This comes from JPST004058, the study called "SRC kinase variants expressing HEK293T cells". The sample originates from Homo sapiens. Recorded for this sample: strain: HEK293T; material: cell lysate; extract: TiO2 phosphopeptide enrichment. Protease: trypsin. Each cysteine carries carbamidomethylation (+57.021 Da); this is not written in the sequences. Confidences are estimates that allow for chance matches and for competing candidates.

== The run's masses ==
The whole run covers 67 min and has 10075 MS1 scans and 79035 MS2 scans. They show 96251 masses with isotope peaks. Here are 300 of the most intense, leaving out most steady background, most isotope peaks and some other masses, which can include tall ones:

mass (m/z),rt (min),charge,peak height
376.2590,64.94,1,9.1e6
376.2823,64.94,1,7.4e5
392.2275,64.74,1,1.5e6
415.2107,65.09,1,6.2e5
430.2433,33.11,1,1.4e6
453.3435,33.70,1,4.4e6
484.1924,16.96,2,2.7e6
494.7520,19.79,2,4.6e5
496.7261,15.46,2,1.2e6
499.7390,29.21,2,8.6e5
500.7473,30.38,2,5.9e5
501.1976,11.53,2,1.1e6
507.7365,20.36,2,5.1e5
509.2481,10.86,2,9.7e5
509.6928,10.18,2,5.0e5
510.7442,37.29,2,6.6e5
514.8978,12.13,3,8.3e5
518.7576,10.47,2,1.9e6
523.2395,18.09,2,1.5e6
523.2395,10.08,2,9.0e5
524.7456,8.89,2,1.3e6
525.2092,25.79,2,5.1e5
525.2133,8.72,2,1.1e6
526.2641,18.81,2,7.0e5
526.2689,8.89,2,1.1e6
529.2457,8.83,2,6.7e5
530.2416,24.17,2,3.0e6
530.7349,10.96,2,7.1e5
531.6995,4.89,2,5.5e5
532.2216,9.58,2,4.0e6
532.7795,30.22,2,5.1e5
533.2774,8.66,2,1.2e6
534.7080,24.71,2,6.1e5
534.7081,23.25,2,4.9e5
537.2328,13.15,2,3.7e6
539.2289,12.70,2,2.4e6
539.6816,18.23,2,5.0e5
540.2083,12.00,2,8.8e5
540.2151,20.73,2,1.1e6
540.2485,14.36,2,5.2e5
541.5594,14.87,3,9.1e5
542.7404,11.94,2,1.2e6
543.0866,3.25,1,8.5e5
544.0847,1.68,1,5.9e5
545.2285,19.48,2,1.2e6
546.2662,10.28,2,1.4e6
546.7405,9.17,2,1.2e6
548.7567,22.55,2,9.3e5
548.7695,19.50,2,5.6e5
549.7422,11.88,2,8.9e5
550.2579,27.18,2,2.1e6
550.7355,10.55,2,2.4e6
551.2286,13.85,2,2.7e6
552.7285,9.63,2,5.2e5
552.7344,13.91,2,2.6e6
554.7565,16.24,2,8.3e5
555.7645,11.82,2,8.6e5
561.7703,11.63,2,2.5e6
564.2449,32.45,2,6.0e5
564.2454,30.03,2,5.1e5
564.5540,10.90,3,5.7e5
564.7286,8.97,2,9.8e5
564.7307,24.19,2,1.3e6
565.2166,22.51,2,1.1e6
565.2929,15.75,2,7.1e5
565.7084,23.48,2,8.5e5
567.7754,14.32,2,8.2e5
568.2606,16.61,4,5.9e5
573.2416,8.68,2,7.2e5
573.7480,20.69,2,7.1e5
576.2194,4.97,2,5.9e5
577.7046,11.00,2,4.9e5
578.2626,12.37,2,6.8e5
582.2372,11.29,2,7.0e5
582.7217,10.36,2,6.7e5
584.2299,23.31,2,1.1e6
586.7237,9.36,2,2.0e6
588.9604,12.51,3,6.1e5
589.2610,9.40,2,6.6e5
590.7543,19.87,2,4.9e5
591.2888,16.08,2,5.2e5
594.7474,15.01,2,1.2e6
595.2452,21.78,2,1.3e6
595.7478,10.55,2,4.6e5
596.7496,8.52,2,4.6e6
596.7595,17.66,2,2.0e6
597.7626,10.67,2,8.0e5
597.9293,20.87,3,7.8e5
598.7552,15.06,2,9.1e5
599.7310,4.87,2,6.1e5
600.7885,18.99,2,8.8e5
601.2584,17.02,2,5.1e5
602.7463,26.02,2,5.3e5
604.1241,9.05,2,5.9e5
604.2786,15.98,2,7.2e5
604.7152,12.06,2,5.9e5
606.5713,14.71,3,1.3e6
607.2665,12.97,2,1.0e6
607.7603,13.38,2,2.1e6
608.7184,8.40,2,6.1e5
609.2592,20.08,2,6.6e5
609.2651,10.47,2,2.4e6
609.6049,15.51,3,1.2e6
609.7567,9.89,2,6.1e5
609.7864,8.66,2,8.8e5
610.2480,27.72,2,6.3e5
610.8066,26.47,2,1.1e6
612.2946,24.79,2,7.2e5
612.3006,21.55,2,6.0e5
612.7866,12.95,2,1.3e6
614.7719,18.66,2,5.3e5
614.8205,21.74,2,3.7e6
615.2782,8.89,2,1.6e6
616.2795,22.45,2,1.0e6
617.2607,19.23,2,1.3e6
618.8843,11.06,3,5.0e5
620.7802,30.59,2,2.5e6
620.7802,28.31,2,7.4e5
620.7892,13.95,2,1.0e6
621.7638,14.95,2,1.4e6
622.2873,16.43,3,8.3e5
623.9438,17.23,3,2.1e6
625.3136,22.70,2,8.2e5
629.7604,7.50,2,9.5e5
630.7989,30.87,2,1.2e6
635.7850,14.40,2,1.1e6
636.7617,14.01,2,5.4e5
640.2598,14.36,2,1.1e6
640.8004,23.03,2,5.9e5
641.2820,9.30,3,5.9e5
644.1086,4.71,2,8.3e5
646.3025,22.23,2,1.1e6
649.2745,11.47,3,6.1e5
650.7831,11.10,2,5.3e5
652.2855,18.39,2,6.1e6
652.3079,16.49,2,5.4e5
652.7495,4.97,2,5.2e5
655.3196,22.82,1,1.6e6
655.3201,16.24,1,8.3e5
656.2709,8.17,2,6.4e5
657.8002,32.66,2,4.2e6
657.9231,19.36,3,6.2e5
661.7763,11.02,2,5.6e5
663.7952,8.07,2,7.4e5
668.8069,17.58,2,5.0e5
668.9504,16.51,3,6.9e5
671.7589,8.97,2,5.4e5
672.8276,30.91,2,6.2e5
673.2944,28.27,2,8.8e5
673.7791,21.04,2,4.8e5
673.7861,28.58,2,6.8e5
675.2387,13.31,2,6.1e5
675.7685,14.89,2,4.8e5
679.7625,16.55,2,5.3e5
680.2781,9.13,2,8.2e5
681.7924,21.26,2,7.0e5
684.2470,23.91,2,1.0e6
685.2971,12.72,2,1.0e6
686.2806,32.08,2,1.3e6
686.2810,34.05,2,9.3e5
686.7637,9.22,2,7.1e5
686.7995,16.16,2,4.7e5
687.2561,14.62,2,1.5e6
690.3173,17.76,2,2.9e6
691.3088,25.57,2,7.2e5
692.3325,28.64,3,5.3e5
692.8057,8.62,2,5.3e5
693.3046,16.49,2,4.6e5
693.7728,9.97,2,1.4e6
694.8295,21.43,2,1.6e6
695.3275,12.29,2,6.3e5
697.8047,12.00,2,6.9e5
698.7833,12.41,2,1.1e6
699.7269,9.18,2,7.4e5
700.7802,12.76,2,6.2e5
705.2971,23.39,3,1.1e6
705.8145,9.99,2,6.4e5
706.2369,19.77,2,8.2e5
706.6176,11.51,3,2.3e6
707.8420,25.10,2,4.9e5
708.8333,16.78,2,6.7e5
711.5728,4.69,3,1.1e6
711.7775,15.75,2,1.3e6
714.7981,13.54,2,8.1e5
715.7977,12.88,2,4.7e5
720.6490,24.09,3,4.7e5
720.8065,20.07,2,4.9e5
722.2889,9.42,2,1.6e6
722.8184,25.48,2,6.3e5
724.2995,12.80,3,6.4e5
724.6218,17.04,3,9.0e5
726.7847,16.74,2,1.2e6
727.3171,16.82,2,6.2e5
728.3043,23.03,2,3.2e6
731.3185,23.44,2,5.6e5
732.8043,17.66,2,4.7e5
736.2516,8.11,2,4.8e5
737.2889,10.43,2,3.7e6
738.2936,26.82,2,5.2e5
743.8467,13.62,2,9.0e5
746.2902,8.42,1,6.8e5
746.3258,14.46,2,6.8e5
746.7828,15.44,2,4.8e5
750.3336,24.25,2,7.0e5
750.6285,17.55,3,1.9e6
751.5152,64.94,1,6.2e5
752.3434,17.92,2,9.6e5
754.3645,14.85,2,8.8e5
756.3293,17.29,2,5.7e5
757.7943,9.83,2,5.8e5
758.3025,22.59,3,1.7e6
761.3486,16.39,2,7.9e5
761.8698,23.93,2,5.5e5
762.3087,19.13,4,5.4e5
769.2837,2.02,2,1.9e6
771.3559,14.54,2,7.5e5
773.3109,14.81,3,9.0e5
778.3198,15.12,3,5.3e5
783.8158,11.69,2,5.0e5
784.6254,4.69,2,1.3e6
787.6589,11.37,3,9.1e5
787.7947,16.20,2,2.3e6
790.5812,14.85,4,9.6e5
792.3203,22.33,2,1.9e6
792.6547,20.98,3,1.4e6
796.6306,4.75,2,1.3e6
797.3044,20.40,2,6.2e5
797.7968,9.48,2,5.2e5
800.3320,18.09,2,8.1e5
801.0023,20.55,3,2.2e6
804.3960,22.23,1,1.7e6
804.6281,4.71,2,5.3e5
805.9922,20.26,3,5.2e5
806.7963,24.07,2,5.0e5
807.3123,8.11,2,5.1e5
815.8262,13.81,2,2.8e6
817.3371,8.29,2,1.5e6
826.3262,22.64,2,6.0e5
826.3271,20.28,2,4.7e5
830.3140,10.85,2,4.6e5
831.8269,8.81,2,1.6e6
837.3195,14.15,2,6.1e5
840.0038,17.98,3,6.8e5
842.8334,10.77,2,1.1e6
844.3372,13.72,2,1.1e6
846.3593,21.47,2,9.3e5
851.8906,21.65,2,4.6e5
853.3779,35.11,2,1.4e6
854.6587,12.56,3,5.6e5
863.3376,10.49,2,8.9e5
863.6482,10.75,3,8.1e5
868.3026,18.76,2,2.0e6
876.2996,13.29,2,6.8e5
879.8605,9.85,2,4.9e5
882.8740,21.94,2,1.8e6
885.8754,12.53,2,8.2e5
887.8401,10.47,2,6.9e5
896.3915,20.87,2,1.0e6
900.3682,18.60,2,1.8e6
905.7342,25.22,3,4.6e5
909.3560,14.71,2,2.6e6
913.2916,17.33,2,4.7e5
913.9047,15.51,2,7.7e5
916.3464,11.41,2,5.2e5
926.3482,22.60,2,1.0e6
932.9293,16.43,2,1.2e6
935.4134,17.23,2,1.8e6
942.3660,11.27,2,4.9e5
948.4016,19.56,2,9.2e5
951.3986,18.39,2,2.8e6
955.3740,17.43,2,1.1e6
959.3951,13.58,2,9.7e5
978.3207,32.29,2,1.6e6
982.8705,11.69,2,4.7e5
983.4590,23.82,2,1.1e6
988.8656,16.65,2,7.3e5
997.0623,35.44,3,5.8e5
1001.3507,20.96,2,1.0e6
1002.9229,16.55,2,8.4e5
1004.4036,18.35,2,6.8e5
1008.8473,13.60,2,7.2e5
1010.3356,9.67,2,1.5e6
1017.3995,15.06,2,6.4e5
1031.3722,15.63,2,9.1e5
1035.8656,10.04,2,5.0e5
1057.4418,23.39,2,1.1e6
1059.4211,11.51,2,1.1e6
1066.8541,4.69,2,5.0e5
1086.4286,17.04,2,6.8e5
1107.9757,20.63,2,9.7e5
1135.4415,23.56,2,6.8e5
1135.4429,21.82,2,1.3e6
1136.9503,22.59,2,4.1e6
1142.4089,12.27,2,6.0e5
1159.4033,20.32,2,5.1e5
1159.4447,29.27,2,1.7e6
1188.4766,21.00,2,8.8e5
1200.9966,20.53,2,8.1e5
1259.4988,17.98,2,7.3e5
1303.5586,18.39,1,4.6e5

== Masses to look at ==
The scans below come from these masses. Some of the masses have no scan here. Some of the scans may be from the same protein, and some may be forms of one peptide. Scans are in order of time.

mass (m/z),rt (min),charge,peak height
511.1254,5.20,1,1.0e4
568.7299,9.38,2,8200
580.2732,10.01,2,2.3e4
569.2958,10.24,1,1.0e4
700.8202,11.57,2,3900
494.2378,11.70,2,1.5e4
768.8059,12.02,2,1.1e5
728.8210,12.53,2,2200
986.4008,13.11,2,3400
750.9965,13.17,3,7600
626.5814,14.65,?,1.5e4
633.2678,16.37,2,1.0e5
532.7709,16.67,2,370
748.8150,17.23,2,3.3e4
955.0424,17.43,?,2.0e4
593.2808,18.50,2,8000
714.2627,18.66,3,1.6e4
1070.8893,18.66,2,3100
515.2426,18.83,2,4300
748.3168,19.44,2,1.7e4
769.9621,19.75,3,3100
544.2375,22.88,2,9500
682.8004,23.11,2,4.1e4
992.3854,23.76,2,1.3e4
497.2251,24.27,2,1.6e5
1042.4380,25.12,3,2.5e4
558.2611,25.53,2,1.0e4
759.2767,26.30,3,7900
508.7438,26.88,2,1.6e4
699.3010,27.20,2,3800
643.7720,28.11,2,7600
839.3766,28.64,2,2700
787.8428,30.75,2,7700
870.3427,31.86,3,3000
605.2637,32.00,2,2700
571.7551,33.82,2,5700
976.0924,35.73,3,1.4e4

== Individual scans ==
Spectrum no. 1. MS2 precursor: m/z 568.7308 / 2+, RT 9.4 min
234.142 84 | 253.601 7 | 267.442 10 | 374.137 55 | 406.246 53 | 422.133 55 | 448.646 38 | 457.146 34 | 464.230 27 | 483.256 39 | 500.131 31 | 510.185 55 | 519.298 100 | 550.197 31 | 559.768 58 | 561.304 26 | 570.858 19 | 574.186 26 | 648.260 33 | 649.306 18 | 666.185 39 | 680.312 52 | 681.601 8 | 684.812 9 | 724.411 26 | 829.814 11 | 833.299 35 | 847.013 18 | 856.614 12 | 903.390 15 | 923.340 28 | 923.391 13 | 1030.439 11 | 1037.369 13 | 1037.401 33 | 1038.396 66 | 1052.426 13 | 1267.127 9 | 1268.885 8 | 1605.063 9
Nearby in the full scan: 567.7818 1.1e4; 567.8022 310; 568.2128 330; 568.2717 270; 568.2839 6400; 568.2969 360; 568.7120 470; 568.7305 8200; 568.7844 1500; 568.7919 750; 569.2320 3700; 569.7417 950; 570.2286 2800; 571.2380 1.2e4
Top candidate: VNY(ph)DTTESK, very strong
Assignments: 234.142 -> y2, 457.146 -> b3, 464.230 -> y4, 510.185 -> y8-H2O++, 680.312 -> y6, 923.340 -> y7, 1037.369 -> y8

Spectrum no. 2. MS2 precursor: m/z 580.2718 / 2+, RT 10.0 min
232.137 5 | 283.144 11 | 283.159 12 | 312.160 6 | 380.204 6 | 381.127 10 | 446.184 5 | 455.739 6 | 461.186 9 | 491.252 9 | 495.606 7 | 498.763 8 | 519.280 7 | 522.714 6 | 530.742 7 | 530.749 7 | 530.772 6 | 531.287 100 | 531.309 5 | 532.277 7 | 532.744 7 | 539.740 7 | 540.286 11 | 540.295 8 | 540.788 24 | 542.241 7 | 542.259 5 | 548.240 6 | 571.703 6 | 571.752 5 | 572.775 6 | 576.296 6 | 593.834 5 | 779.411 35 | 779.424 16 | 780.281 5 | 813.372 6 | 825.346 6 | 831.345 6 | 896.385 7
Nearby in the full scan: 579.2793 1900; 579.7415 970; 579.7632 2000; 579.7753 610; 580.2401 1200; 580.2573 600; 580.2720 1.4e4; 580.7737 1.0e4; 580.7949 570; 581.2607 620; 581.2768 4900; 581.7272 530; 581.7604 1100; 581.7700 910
Top candidate: RGS(ph)PAPANPGR, strong
Assignments: 232.137 -> y2, 380.204 -> b4-H3PO4, 381.127 -> b3, 531.287 -> precursor-H3PO4++, 571.752 -> precursor-NH3++, 779.411 -> y8, 831.345 -> b8

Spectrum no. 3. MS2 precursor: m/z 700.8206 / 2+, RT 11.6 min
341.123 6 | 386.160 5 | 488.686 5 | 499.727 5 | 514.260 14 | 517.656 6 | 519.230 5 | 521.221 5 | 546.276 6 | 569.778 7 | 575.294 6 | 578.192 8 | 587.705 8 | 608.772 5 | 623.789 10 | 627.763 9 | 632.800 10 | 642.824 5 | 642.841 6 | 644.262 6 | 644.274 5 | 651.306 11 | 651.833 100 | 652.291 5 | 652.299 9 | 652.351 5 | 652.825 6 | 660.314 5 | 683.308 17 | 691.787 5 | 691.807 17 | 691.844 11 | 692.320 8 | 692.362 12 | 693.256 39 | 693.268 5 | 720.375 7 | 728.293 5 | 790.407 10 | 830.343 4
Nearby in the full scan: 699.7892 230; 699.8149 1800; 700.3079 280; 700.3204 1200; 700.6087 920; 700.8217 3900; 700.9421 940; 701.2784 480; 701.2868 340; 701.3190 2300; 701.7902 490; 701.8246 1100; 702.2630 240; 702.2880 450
Top candidate: PSNSKS(ph)ETTLEK, moderate
Assignments: 499.727 -> y8-NH3++, 514.260 -> b5, 608.772 -> y10++, 627.763 -> b11++, 651.833 -> precursor-H3PO4++, 652.291 -> y11++, 691.807 -> precursor-H2O++, 720.375 -> y6

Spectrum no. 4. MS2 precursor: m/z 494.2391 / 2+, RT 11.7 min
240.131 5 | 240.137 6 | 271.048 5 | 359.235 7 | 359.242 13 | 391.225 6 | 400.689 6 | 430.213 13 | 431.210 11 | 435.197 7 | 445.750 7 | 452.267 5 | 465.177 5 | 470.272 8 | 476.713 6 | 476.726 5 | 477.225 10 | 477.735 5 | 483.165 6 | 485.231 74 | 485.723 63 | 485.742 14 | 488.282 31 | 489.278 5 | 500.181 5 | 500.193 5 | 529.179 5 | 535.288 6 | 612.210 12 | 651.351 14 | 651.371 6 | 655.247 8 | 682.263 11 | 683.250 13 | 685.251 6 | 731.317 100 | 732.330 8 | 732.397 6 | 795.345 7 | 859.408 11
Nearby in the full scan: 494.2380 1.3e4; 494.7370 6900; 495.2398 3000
Top candidate: QKY(ph)EALR, very strong
Assignments: 240.137 -> b2-NH3, 359.242 -> y3, 430.213 -> y6++, 470.272 -> y4-H2O, 483.165 -> b3-NH3, 485.231 -> precursor-H2O++, 485.723 -> precursor-NH3++, 488.282 -> y4, 500.193 -> b3, 612.210 -> b4-NH3, 682.263 -> b5-H2O, 683.250 -> b5-NH3, 731.317 -> y5, 795.345 -> b6-H2O, 859.408 -> y6

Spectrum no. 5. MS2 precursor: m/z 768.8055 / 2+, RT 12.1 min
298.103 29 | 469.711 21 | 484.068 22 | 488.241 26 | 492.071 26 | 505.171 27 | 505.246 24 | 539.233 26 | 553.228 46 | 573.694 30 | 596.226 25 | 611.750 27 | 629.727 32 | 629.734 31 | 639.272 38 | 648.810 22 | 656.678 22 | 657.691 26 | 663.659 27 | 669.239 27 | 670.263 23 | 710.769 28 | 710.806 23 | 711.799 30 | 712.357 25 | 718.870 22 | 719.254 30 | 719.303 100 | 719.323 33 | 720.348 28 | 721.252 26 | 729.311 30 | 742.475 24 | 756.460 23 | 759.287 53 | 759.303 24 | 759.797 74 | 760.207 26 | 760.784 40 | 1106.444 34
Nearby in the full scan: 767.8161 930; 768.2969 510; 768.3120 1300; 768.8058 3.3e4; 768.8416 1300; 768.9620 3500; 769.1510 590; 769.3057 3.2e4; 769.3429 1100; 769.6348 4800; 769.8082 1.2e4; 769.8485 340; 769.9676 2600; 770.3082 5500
Top candidate: HSTENDS(ph)PTNVQQ, weak
Assignments: 488.241 -> y4, 573.694 -> b10-NH3++, 759.797 -> precursor-H2O++

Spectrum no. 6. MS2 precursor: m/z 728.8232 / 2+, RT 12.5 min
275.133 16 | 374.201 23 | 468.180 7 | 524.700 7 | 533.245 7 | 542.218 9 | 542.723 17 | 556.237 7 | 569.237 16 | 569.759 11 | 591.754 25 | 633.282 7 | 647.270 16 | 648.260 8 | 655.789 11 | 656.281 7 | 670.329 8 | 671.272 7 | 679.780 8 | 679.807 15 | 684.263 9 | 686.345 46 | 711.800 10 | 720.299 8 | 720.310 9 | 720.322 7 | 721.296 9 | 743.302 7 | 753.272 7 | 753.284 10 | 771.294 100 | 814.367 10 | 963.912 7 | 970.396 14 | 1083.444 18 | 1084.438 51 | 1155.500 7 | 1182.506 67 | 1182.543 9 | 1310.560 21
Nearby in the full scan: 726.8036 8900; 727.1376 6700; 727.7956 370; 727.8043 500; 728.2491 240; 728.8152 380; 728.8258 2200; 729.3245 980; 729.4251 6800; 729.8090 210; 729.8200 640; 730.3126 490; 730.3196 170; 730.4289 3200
Top candidate: HSTENDSPTNVQQ, very strong
Assignments: 275.133 -> y2, 374.201 -> y3, 542.218 -> b10++, 569.237 -> b5, 591.754 -> b11++, 647.270 -> b12-NH3++, 655.789 -> b12++, 684.263 -> b6, 686.345 -> y6, 720.310 -> precursor-NH3++, 753.284 -> b7-H2O, 771.294 -> b7, 1083.444 -> b10, 1182.506 -> b11, 1310.560 -> b12

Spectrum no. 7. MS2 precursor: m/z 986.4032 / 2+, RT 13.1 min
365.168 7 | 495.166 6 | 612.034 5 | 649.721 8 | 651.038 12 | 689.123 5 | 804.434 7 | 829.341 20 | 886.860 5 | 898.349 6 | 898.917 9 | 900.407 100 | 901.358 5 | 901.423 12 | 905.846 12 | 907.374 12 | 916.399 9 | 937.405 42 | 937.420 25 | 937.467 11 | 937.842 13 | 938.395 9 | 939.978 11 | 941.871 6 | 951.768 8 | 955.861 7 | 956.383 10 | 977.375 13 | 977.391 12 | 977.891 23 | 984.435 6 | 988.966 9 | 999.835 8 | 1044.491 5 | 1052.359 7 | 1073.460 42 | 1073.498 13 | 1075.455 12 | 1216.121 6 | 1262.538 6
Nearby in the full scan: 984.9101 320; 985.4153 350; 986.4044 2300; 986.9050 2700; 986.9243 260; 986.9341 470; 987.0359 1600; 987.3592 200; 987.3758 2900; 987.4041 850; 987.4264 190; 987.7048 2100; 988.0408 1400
Top candidate: unknown

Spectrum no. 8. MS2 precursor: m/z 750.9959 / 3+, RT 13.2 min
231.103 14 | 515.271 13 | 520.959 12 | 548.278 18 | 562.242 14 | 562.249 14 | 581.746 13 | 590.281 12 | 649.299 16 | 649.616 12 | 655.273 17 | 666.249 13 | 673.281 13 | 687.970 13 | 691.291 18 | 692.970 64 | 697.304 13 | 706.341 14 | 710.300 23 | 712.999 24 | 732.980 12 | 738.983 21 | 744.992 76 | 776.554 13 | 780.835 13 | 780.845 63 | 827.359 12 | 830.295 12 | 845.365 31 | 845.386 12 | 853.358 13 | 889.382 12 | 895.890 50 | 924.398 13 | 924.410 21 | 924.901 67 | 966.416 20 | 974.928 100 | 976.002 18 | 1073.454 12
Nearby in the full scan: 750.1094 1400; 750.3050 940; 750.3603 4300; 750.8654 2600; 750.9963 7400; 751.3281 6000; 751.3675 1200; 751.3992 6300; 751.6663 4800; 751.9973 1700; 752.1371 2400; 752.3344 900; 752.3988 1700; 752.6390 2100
Top candidate: SSQTGTEPGAAHTSS(ph)PQPSTSR, weak; or SSQTGTEPGAAHTS(ph)SPQPSTSR, very weak; or SSQTGTEPGAAHTSSPQPS(ph)TSR, very weak
Assignments (best match): 562.249 -> b6, 673.281 -> b7-H2O, 691.291 -> b7, 692.970 -> y20+++, 744.992 -> precursor-H2O+++, 780.845 -> y15++, 827.359 -> b9-H2O, 845.365 -> b9, 895.890 -> y17++, 924.398 -> y18++, 966.416 -> y19-NH3++, 974.928 -> y19++

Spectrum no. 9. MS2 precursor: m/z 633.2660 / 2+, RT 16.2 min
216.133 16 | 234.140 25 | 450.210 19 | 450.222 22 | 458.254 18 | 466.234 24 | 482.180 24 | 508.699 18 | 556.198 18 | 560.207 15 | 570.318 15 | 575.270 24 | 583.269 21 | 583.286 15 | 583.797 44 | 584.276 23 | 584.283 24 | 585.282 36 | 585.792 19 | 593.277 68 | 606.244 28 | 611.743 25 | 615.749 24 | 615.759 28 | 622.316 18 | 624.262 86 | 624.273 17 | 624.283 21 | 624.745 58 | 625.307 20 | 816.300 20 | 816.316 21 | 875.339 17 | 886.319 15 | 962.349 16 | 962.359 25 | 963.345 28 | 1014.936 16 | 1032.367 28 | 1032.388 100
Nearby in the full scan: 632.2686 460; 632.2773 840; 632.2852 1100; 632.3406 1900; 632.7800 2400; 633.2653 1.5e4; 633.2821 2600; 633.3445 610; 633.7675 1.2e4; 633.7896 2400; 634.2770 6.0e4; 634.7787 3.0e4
Top candidate: RFPGY(ph)DSESK, very strong
Assignments: 216.133 -> y2-H2O, 234.140 -> y2, 450.222 -> y4, 458.254 -> b4, 560.207 -> b9++, 584.276 -> precursor-H3PO4++, 624.262 -> precursor-H2O++, 624.745 -> precursor-NH3++, 816.300 -> b6, 886.319 -> b7-NH3, 962.349 -> y8, 1032.388 -> b8

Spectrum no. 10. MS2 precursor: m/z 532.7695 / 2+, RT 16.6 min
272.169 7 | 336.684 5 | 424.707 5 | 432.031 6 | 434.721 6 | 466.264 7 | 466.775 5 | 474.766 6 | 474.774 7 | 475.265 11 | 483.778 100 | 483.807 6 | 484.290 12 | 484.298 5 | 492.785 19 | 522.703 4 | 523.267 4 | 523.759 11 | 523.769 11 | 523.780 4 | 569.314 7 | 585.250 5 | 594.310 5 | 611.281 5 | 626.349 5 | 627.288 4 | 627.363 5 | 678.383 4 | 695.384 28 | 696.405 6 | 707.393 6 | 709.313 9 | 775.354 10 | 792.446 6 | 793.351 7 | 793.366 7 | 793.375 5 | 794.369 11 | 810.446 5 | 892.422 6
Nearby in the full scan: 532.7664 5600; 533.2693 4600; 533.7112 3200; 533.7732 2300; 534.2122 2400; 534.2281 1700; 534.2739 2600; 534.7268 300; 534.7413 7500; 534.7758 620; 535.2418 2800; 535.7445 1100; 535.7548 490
Top candidate: EILNRS(ph)PR, very weak
Assignments: 272.169 -> y2, 483.778 -> precursor-H3PO4++, 523.759 -> precursor-H2O++, 695.384 -> b6-H3PO4, 709.313 -> y5, 775.354 -> b6-H2O, 792.446 -> b7-H3PO4, 793.366 -> b6

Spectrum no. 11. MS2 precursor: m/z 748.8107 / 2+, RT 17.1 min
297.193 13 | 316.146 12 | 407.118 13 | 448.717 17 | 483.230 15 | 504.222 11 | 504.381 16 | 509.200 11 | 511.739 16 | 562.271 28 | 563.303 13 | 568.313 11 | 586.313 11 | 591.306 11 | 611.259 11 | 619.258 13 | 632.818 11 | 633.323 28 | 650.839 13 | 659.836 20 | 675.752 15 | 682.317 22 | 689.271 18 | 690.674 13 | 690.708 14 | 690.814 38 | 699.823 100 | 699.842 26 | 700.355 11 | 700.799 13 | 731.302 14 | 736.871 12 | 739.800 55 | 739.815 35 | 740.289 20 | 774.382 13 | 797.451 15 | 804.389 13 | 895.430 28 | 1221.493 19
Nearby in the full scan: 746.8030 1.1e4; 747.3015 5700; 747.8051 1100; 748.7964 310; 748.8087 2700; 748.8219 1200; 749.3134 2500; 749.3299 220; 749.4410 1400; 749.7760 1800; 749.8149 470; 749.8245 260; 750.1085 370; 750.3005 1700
Top candidate: EFTGS(ph)PPSS(ph)ATKK, very weak; or EFTGS(ph)PPS(ph)SATKK, very weak; or EFTGS(ph)PPSSAT(ph)KK, very weak; or EFT(ph)GSPPSS(ph)ATKK, very weak
Assignments (best match): 675.752 -> b12++, 699.823 -> precursor-H3PO4++, 739.800 -> precursor-H2O++, 740.289 -> precursor-NH3++, 797.451 -> y8-H3PO4, 895.430 -> y8

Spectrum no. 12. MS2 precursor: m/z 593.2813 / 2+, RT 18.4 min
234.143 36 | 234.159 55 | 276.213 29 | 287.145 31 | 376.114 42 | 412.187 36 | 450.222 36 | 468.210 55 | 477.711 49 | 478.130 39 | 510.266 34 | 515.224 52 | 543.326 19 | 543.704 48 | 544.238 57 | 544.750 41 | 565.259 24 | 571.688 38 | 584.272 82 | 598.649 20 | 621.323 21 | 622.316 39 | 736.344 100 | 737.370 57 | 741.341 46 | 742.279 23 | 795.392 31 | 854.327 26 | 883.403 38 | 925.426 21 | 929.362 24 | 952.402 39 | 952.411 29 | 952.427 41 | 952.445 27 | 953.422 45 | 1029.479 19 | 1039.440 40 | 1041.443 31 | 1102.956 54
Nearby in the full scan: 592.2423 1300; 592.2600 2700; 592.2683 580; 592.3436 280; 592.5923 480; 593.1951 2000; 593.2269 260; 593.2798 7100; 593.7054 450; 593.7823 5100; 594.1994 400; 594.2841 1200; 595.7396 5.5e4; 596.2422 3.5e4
Relative to scan 9, the neutral mass is about 79.97 Da lighter. Recurring here: scan 9's y2 and y4. Moved by the same mass: that scan's b6 to 736.344, b8 to 952.411.
Top candidate: RFPGYDSESK, strong
Assignments: 234.143 -> y2, 287.145 -> b2-NH3, 412.187 -> b7++, 450.222 -> y4, 515.224 -> y9++, 584.272 -> precursor-H2O++, 621.323 -> b5, 736.344 -> b6, 952.411 -> b8, 1039.440 -> b9

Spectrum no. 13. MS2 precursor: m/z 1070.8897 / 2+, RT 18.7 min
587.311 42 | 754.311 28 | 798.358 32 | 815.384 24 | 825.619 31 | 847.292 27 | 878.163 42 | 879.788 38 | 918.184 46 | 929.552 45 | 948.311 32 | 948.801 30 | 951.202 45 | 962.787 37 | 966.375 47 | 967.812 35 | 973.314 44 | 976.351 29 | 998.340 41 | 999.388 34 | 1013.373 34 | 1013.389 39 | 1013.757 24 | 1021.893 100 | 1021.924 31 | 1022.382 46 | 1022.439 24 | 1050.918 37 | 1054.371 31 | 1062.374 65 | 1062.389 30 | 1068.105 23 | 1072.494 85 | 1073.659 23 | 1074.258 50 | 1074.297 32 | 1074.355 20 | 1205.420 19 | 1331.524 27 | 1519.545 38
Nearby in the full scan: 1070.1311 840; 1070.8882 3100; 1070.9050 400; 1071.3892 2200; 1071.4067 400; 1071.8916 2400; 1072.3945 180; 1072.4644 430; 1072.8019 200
Top candidate: CMMAQY(ph)NRHDS(ph)PEDVK, strong
Assignments: 587.311 -> y5, 754.311 -> y6, 948.311 -> b14++, 1021.893 -> precursor-H3PO4++, 1062.374 -> precursor-NH3++, 1519.545 -> y11

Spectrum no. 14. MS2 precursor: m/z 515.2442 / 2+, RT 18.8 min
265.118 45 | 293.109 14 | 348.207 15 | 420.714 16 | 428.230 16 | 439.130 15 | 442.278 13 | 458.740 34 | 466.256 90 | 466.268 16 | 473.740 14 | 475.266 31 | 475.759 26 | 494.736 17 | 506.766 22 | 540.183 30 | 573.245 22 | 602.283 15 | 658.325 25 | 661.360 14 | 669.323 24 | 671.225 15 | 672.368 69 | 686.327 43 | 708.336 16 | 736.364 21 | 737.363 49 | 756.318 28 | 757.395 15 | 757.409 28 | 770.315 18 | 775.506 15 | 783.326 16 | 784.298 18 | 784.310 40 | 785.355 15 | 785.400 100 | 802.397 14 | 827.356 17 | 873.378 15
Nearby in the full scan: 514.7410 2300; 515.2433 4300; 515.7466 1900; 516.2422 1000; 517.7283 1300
Top candidate: RS(ph)SEMLVK, weak; or RSS(ph)EMLVK, very weak
Assignments (best match): 466.256 -> precursor-H3PO4++, 540.183 -> b4, 573.245 -> b5-H3PO4, 671.225 -> b5, 686.327 -> b6-H3PO4, 784.310 -> b6, 785.400 -> b7-H3PO4, 873.378 -> y7

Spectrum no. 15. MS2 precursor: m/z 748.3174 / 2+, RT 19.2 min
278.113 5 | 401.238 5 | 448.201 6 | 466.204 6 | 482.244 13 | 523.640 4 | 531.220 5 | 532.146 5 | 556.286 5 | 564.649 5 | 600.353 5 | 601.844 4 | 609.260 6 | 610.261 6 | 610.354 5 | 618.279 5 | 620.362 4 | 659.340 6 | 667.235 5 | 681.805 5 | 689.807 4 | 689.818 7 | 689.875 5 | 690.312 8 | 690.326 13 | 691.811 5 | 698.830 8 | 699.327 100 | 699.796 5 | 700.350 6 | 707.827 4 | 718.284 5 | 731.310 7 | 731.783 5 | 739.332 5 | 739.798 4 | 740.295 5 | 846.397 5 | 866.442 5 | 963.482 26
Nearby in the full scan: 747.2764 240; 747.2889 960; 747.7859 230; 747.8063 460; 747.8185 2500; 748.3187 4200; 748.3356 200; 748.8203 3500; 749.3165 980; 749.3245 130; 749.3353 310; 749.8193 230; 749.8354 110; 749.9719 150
Top candidate: RYYS(ph)IDDNQNK, weak; or NYS(ph)SPPPCHLSR isolated at M+1, very weak; or RY(ph)YSIDDNQNK, very weak; or RYY(ph)SIDDNQNK, very weak
Assignments (best match): 448.201 -> b7-H3PO4++, 466.204 -> b3-NH3, 618.279 -> y5, 699.327 -> precursor-H3PO4++, 739.798 -> precursor-NH3++, 740.295 -> precursor-NH3++ isotope, 846.397 -> y7

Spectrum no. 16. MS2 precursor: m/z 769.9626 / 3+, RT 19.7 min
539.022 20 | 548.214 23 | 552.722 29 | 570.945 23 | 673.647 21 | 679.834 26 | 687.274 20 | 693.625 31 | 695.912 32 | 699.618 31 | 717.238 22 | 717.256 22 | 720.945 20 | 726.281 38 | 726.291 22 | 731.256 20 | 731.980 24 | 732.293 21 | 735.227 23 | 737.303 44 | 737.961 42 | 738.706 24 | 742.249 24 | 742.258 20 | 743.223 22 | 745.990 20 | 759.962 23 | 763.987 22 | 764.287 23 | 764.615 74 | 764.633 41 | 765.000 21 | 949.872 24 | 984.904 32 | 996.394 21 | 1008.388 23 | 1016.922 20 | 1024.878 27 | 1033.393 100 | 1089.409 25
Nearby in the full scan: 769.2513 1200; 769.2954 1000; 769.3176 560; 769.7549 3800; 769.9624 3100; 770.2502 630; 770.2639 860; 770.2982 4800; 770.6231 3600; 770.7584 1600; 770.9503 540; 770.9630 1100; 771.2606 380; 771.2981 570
Top candidate: NQGGY(ph)DRYSGGNYRDNYDN, very weak; or NQGGYDRYSGGNY(ph)RDNYDN, very weak; or NQGGYDRYSGGNYRDNY(ph)DN, very weak; or NQGGYDRY(ph)SGGNYRDNYDN, very weak
Assignments (best match): 737.303 -> precursor-H3PO4+++, 764.287 -> precursor-NH3+++, 1024.878 -> y17-NH3++, 1033.393 -> y17++

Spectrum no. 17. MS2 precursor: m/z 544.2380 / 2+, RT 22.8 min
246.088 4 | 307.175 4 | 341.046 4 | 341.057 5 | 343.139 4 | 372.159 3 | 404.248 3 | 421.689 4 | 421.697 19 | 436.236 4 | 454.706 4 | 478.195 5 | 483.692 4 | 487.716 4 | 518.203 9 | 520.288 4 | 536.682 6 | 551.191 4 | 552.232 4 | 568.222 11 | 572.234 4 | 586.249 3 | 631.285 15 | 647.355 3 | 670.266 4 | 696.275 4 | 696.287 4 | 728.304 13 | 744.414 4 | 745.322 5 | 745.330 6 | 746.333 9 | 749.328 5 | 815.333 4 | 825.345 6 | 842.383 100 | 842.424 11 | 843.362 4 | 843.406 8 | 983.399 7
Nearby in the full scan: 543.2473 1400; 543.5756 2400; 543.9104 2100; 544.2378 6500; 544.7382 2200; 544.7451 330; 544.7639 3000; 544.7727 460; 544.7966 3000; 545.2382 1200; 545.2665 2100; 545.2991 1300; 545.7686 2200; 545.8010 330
Top candidate: NMPNLY(ph)QK, strong
Assignments: 246.088 -> b2, 343.139 -> b3, 421.697 -> y6++, 518.203 -> y3, 568.222 -> int. PNLY(ph), 631.285 -> y4, 696.275 -> int. PNLY(ph)Q, 728.304 -> y5-NH3, 745.330 -> y5, 825.345 -> y6-NH3, 842.383 -> y6

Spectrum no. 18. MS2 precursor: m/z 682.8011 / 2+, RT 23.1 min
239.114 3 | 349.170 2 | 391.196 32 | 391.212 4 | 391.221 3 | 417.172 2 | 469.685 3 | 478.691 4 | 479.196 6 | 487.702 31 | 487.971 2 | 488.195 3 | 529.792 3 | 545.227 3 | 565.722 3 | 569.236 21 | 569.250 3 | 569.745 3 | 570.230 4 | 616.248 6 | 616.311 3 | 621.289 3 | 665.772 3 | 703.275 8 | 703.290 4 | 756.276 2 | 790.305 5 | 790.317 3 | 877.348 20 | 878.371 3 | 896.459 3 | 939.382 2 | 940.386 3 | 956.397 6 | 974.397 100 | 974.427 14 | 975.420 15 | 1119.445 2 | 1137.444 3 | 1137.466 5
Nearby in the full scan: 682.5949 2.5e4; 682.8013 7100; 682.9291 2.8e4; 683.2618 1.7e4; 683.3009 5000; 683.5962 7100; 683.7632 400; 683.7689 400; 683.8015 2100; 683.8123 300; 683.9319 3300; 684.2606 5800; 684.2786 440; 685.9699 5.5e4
Top candidate: NLYPSSSPY(ph)TR, very strong
Assignments: 391.196 -> b3, 478.691 -> y8-H2O++, 479.196 -> y8-NH3++, 487.702 -> y8++, 569.236 -> y9++, 616.248 -> y4, 703.275 -> y5, 790.317 -> y6, 877.348 -> y7, 956.397 -> y8-H2O, 974.397 -> y8, 1119.445 -> y9-H2O, 1137.466 -> y9

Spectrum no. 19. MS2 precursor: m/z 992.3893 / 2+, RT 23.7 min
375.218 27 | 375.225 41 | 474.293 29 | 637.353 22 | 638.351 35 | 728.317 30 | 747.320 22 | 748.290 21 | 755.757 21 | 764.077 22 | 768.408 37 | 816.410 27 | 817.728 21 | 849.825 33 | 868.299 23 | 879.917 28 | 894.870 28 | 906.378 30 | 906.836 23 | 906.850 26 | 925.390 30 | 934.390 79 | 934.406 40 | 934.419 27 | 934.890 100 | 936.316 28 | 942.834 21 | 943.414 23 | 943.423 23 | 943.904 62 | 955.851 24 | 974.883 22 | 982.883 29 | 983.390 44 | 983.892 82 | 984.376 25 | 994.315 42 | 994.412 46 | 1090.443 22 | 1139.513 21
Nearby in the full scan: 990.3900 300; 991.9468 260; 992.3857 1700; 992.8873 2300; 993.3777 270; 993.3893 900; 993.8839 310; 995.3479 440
Top candidate: TADSSS(ph)SEDEEEYVVEK, very weak; or TADSSSS(ph)EDEEEYVVEK, very weak; or TADSS(ph)SSEDEEEYVVEK, very weak; or TADS(ph)SSSEDEEEYVVEK, very weak
Assignments (best match): 375.225 -> y3, 474.293 -> y4, 637.353 -> y5, 943.414 -> precursor-H3PO4++, 983.390 -> precursor-H2O++, 983.892 -> precursor-H2O++ isotope, 1139.513 -> y9

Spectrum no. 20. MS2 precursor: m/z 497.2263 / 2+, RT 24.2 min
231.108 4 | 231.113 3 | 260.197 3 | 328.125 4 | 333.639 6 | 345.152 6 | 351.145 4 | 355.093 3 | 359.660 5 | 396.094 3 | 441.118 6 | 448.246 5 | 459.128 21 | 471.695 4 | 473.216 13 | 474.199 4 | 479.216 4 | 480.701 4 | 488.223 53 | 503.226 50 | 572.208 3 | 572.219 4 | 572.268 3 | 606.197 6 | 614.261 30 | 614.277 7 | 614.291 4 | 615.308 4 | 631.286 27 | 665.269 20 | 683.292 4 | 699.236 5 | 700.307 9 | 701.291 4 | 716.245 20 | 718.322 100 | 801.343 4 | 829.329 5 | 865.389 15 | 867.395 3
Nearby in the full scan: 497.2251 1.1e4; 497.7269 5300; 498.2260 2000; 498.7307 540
Top candidate: QFSQY(ph)IK, very strong
Assignments: 260.197 -> y2, 345.152 -> b3-H2O, 351.145 -> y5-NH3++, 359.660 -> y5++, 441.118 -> int. SQY(ph)-H2O, 459.128 -> int. SQY(ph), 473.216 -> b4-H2O, 474.199 -> b4-NH3, 488.223 -> precursor-H2O++, 503.226 -> y3, 572.208 -> int. SQY(ph)I, 606.197 -> int. FSQY(ph), 614.261 -> y4-NH3, 631.286 -> y4, 700.307 -> y5-H2O, 701.291 -> y5-NH3, 716.245 -> b5-H2O, 718.322 -> y5, 829.329 -> b6-H2O, 865.389 -> y6

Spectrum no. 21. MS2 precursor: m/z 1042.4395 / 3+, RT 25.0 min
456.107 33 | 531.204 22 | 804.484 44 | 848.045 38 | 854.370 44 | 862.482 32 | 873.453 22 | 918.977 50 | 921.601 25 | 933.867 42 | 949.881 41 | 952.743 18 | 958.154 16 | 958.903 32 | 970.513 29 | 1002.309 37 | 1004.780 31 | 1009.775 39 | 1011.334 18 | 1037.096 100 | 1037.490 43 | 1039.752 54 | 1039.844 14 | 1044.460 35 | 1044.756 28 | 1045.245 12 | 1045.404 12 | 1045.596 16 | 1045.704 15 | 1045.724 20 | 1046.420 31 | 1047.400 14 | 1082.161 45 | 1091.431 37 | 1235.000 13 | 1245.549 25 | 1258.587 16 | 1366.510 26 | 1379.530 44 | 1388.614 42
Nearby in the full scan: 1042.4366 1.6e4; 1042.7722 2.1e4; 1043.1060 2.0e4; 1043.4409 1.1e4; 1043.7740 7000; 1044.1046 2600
Top candidate: no reliable match

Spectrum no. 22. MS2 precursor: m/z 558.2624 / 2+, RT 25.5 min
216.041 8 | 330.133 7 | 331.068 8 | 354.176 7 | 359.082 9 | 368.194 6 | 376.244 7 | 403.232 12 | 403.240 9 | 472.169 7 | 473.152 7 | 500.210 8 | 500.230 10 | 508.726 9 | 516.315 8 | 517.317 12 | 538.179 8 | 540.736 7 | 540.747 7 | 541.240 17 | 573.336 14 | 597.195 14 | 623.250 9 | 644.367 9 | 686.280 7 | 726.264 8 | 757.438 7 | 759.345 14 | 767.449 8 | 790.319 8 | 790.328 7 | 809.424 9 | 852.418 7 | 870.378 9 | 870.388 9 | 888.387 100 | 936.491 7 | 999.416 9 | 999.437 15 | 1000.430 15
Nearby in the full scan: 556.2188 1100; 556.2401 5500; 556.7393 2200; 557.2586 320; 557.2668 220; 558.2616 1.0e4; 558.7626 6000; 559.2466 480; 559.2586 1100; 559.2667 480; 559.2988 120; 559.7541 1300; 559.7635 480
Top candidate: VQEY(ph)LEVR, very strong
Assignments: 216.041 -> Y(ph) immonium, 403.232 -> y3, 500.210 -> y7-NH3++, 508.726 -> y7++, 516.315 -> y4, 759.345 -> y5, 870.378 -> y6-H2O, 888.387 -> y6, 999.416 -> y7-NH3

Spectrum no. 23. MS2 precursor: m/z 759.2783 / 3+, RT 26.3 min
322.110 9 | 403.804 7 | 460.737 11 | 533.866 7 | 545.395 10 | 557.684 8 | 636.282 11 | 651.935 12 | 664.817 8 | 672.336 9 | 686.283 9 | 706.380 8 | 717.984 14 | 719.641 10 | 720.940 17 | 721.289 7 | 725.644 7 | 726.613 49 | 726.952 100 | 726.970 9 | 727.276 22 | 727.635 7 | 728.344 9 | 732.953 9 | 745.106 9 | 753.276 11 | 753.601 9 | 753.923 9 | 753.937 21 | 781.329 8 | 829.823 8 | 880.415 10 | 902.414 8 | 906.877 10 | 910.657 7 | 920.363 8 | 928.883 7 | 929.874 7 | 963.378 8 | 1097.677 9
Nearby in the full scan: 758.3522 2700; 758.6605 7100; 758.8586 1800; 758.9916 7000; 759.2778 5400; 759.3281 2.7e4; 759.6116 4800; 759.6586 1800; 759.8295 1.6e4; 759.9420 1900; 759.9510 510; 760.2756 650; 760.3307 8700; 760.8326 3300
Top candidate: DHS(ph)PTPSVFNS(ph)DEERY(ph)R, weak; or DHS(ph)PTPS(ph)VFNSDEERY(ph)R, very weak
Assignments (best match): 322.110 -> b3-H3PO4, 557.684 -> y7++, 726.613 -> precursor-H3PO4+++, 726.952 -> precursor-H3PO4+++ isotope, 753.276 -> precursor-H2O+++, 753.601 -> precursor-NH3+++, 753.937 -> precursor-NH3+++ isotope, 829.823 -> y12++, 920.363 -> y14-NH3++, 928.883 -> y14++, 963.378 -> y15-H3PO4++

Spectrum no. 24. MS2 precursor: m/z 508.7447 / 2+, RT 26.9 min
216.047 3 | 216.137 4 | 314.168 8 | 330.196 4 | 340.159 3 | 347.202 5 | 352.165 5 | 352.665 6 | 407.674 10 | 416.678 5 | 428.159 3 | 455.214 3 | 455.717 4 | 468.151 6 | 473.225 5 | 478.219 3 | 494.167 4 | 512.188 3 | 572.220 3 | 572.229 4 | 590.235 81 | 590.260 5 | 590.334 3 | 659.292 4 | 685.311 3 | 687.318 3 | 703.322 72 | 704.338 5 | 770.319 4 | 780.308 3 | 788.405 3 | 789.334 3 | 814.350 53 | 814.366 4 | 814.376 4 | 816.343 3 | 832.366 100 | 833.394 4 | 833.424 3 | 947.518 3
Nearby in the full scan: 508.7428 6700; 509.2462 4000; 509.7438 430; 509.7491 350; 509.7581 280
Top candidate: ALEIY(ph)ATR, very strong
Assignments: 314.168 -> b3, 347.202 -> y3, 352.165 -> y5++, 407.674 -> y6-H2O++, 416.678 -> y6++, 428.159 -> int. IY(ph)A, 473.225 -> y7++, 572.220 -> y4-H2O, 590.235 -> y4, 685.311 -> y5-H2O, 703.322 -> y5, 814.350 -> y6-H2O, 832.366 -> y6

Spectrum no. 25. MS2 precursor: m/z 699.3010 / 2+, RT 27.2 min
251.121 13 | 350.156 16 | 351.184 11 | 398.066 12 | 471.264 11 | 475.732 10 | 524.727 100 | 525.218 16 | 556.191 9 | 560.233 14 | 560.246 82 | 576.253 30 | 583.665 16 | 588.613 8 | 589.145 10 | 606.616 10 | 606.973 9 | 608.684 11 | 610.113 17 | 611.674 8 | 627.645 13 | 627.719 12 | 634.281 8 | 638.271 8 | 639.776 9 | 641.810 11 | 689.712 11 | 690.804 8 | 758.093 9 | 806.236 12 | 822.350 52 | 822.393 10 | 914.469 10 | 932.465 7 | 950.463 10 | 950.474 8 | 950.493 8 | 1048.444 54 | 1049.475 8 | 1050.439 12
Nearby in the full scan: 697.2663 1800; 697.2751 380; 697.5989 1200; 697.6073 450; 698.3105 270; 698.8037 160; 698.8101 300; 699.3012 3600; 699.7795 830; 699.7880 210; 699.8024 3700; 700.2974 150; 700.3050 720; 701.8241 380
Top candidate: MFAPEPSS(ph)PGAAR, moderate
Assignments: 251.121 -> a2, 350.156 -> b3, 471.264 -> y5, 475.732 -> y10-H3PO4++, 524.727 -> y10++, 560.246 -> y11++, 576.253 -> b5, 638.271 -> y6, 822.350 -> y8, 950.474 -> y10-H3PO4, 1048.444 -> y10

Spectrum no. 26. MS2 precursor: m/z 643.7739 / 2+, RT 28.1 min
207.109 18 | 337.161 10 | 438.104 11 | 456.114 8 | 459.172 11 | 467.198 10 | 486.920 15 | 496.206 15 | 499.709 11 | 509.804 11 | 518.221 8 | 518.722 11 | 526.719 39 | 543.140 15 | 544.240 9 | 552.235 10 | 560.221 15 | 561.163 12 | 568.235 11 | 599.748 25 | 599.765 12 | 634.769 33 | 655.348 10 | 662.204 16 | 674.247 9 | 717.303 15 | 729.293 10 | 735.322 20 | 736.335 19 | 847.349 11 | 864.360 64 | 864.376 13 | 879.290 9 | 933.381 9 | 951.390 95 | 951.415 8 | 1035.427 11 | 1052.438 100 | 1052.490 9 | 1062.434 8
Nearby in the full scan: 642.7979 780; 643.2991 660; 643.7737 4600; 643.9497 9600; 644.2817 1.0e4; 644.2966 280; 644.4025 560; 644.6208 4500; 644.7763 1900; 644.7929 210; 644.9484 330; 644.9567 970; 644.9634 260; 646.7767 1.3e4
Top candidate: AYTSETY(ph)LMK, strong
Assignments: 207.109 -> a2, 467.198 -> y7-H2O++, 526.719 -> y8++, 552.235 -> b5, 561.163 -> int. SETY(ph), 599.748 -> y9-NH3++, 634.769 -> precursor-H2O++, 717.303 -> y5-H2O, 735.322 -> y5, 864.360 -> y6, 933.381 -> y7-H2O, 951.390 -> y7, 1035.427 -> y8-NH3, 1052.438 -> y8

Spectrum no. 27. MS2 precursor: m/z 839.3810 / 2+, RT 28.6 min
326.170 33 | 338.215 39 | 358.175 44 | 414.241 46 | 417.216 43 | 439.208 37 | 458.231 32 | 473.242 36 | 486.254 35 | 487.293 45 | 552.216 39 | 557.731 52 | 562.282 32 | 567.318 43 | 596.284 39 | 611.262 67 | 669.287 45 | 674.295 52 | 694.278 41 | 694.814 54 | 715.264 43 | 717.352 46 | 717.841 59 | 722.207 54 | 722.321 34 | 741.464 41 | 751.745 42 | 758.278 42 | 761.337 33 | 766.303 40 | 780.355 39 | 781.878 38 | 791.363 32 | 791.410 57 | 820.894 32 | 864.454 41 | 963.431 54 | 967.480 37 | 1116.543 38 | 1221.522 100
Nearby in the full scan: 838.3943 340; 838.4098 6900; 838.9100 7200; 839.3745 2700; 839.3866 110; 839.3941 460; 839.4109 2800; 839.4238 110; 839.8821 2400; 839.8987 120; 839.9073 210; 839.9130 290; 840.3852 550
Top candidate: EDLVGPEVGAS(ph)PQSGR, weak
Assignments: 562.282 -> y12-H3PO4++, 611.262 -> y12++, 717.352 -> y14++, 722.321 -> b7-H2O, 967.480 -> b10, 1221.522 -> y12

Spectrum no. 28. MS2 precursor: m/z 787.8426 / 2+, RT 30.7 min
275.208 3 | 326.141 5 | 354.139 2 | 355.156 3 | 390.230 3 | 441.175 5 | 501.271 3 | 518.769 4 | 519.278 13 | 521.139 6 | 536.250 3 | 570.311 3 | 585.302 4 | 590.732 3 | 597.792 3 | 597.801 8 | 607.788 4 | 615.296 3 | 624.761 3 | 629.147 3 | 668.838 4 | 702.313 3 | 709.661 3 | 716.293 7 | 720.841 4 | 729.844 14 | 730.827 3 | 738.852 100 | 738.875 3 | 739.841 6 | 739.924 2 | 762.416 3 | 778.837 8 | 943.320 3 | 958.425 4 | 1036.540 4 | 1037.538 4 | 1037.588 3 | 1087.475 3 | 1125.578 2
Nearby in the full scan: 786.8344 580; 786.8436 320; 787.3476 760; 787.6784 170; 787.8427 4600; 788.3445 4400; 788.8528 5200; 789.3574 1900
Top candidate: none found

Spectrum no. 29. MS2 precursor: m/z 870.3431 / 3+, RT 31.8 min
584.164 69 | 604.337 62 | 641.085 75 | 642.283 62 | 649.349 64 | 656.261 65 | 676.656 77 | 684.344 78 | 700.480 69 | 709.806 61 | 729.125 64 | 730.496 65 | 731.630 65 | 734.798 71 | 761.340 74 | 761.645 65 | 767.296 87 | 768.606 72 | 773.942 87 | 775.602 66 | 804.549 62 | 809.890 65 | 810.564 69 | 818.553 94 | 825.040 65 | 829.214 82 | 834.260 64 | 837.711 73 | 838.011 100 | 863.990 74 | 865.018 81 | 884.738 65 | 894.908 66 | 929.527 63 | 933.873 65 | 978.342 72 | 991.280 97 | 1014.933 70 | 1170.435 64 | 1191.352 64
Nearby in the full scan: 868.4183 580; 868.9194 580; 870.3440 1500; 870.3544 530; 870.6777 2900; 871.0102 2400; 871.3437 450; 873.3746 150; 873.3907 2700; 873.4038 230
Top candidate: no confident match

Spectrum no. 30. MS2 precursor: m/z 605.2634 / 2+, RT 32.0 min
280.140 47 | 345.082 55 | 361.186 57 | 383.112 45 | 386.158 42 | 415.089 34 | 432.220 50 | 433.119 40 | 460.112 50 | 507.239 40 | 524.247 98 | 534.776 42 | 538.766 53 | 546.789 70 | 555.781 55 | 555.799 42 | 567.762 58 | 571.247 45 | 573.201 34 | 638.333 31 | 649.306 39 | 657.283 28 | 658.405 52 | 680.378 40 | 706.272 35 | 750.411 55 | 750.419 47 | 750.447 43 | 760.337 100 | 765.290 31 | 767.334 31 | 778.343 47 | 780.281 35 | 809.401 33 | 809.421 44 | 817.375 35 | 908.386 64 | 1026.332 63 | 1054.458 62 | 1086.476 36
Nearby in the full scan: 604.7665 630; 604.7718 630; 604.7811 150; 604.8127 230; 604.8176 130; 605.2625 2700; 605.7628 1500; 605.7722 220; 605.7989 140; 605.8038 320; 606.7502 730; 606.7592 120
Top candidate: DTY(ph)LLYEGR, strong; or DT(ph)YLLYEGR, very weak
Assignments (best match): 361.186 -> y3, 460.112 -> b3, 524.247 -> y4, 573.201 -> b4, 750.411 -> y6

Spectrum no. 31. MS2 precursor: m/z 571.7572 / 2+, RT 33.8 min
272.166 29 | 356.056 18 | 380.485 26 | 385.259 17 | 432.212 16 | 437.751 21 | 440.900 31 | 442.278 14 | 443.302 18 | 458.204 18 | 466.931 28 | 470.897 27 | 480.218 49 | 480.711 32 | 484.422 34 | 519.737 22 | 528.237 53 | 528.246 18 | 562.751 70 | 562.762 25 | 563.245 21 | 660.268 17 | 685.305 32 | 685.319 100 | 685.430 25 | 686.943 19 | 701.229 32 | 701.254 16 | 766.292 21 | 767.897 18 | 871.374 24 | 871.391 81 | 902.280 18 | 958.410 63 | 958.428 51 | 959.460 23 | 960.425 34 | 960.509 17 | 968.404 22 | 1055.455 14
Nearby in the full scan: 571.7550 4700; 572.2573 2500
Top candidate: SPSWY(ph)GIPR, very strong
Assignments: 385.259 -> y3, 442.278 -> y4, 458.204 -> b4, 528.237 -> y8++, 562.751 -> precursor-H2O++, 563.245 -> precursor-NH3++, 685.305 -> y5, 701.229 -> b5, 871.391 -> y6, 958.410 -> y7, 968.404 -> b8, 1055.455 -> y8

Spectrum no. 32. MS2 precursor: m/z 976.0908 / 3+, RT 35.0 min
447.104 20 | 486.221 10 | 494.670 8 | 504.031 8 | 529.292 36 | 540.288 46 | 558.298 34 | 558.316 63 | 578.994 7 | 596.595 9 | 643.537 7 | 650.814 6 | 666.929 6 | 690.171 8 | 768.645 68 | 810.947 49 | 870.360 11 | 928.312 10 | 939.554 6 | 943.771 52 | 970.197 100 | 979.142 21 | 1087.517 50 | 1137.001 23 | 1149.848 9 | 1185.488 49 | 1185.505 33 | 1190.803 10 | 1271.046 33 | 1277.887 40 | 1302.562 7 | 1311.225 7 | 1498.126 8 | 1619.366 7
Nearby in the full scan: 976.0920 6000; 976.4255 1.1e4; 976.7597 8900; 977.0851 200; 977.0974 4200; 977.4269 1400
Top candidate: no confident match

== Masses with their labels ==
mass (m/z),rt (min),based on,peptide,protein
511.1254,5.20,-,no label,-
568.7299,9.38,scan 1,VNY(ph)DTTESK,SNRNP70
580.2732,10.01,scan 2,RGS(ph)PAPANPGR,RPS6KA4
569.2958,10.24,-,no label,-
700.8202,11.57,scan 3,PSNSKS(ph)ETTLEK (uncertain),"CEP55, if the peptide is right"
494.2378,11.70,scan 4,QKY(ph)EALR,CWC27
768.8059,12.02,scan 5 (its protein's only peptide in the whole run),HSTENDS(ph)PTNVQQ (uncertain),"FNTA, if the peptide is right (rests on one peptide)"
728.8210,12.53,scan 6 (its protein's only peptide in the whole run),HSTENDSPTNVQQ,FNTA (rests on one peptide)
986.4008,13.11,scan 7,no label,-
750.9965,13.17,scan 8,SSQTGTEPGAAHTSS(ph)PQPSTSR (uncertain),"AMBRA1, if the peptide is right"
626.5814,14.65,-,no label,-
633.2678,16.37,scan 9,RFPGY(ph)DSESK,RPL5
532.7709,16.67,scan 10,EILNRS(ph)PR (only a guess),"CANX, if the peptide is right"
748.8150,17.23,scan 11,EFTGS(ph)PPSS(ph)ATKK (only a guess),"TBC1D5, if the peptide is right"
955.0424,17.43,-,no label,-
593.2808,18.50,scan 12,RFPGYDSESK,RPL5
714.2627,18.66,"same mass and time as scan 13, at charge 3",CMMAQY(ph)NRHDS(ph)PEDVK,STIP1
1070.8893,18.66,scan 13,CMMAQY(ph)NRHDS(ph)PEDVK,STIP1
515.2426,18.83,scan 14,RS(ph)SEMLVK (site uncertain),KLC2
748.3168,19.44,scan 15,RYYS(ph)IDDNQNK (only a guess),"NCOA7, if the peptide is right"
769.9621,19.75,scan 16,NQGGY(ph)DRYSGGNYRDNYDN (only a guess),"RBM3, if the peptide is right"
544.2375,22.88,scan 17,NMPNLY(ph)QK,STIP1
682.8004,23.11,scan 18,NLYPSSSPY(ph)TR,SUGT1
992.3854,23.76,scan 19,TADSSS(ph)SEDEEEYVVEK (site uncertain),CBX5
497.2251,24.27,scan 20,QFSQY(ph)IK,RPL5
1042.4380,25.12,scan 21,no label,-
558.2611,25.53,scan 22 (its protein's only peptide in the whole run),VQEY(ph)LEVR,SLX4IP (rests on one peptide)
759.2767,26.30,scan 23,DHS(ph)PTPSVFNS(ph)DEERY(ph)R (only a guess),"FIP1L1, if the peptide is right"
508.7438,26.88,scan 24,ALEIY(ph)ATR,KLC2
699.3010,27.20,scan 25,MFAPEPSS(ph)PGAAR (uncertain),"GTPBP1, if the peptide is right"
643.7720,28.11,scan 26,AYTSETY(ph)LMK,ZNF384 (or a close relative)
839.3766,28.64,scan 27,EDLVGPEVGAS(ph)PQSGR (uncertain),"RALGPS2, if the peptide is right"
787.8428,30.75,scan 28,no label,-
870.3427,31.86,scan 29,no label,-
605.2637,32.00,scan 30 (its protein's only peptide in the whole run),DTY(ph)LLYEGR (site uncertain),TACO1 (rests on one peptide)
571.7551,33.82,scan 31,SPSWY(ph)GIPR,GTF2I
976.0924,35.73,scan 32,no label,-

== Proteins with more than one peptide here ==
- Scans 9, 12 and 20: 2 peptides of Large ribosomal subunit protein uL18 (RPL5, P46777). These scans cover residues 179-188 and 222-228 of its 297 residues.
- Scans 13 and 17: 2 peptides of Stress-induced-phosphoprotein 1 (STIP1, P31948). These scans cover residues 129-136 and 471-486 of its 543 residues.
- Scans 14 and 24: 2 peptides of Kinesin light chain 2 (KLC2, Q9H0B6). These scans cover residues 350-357 and 555-562 of its 622 residues.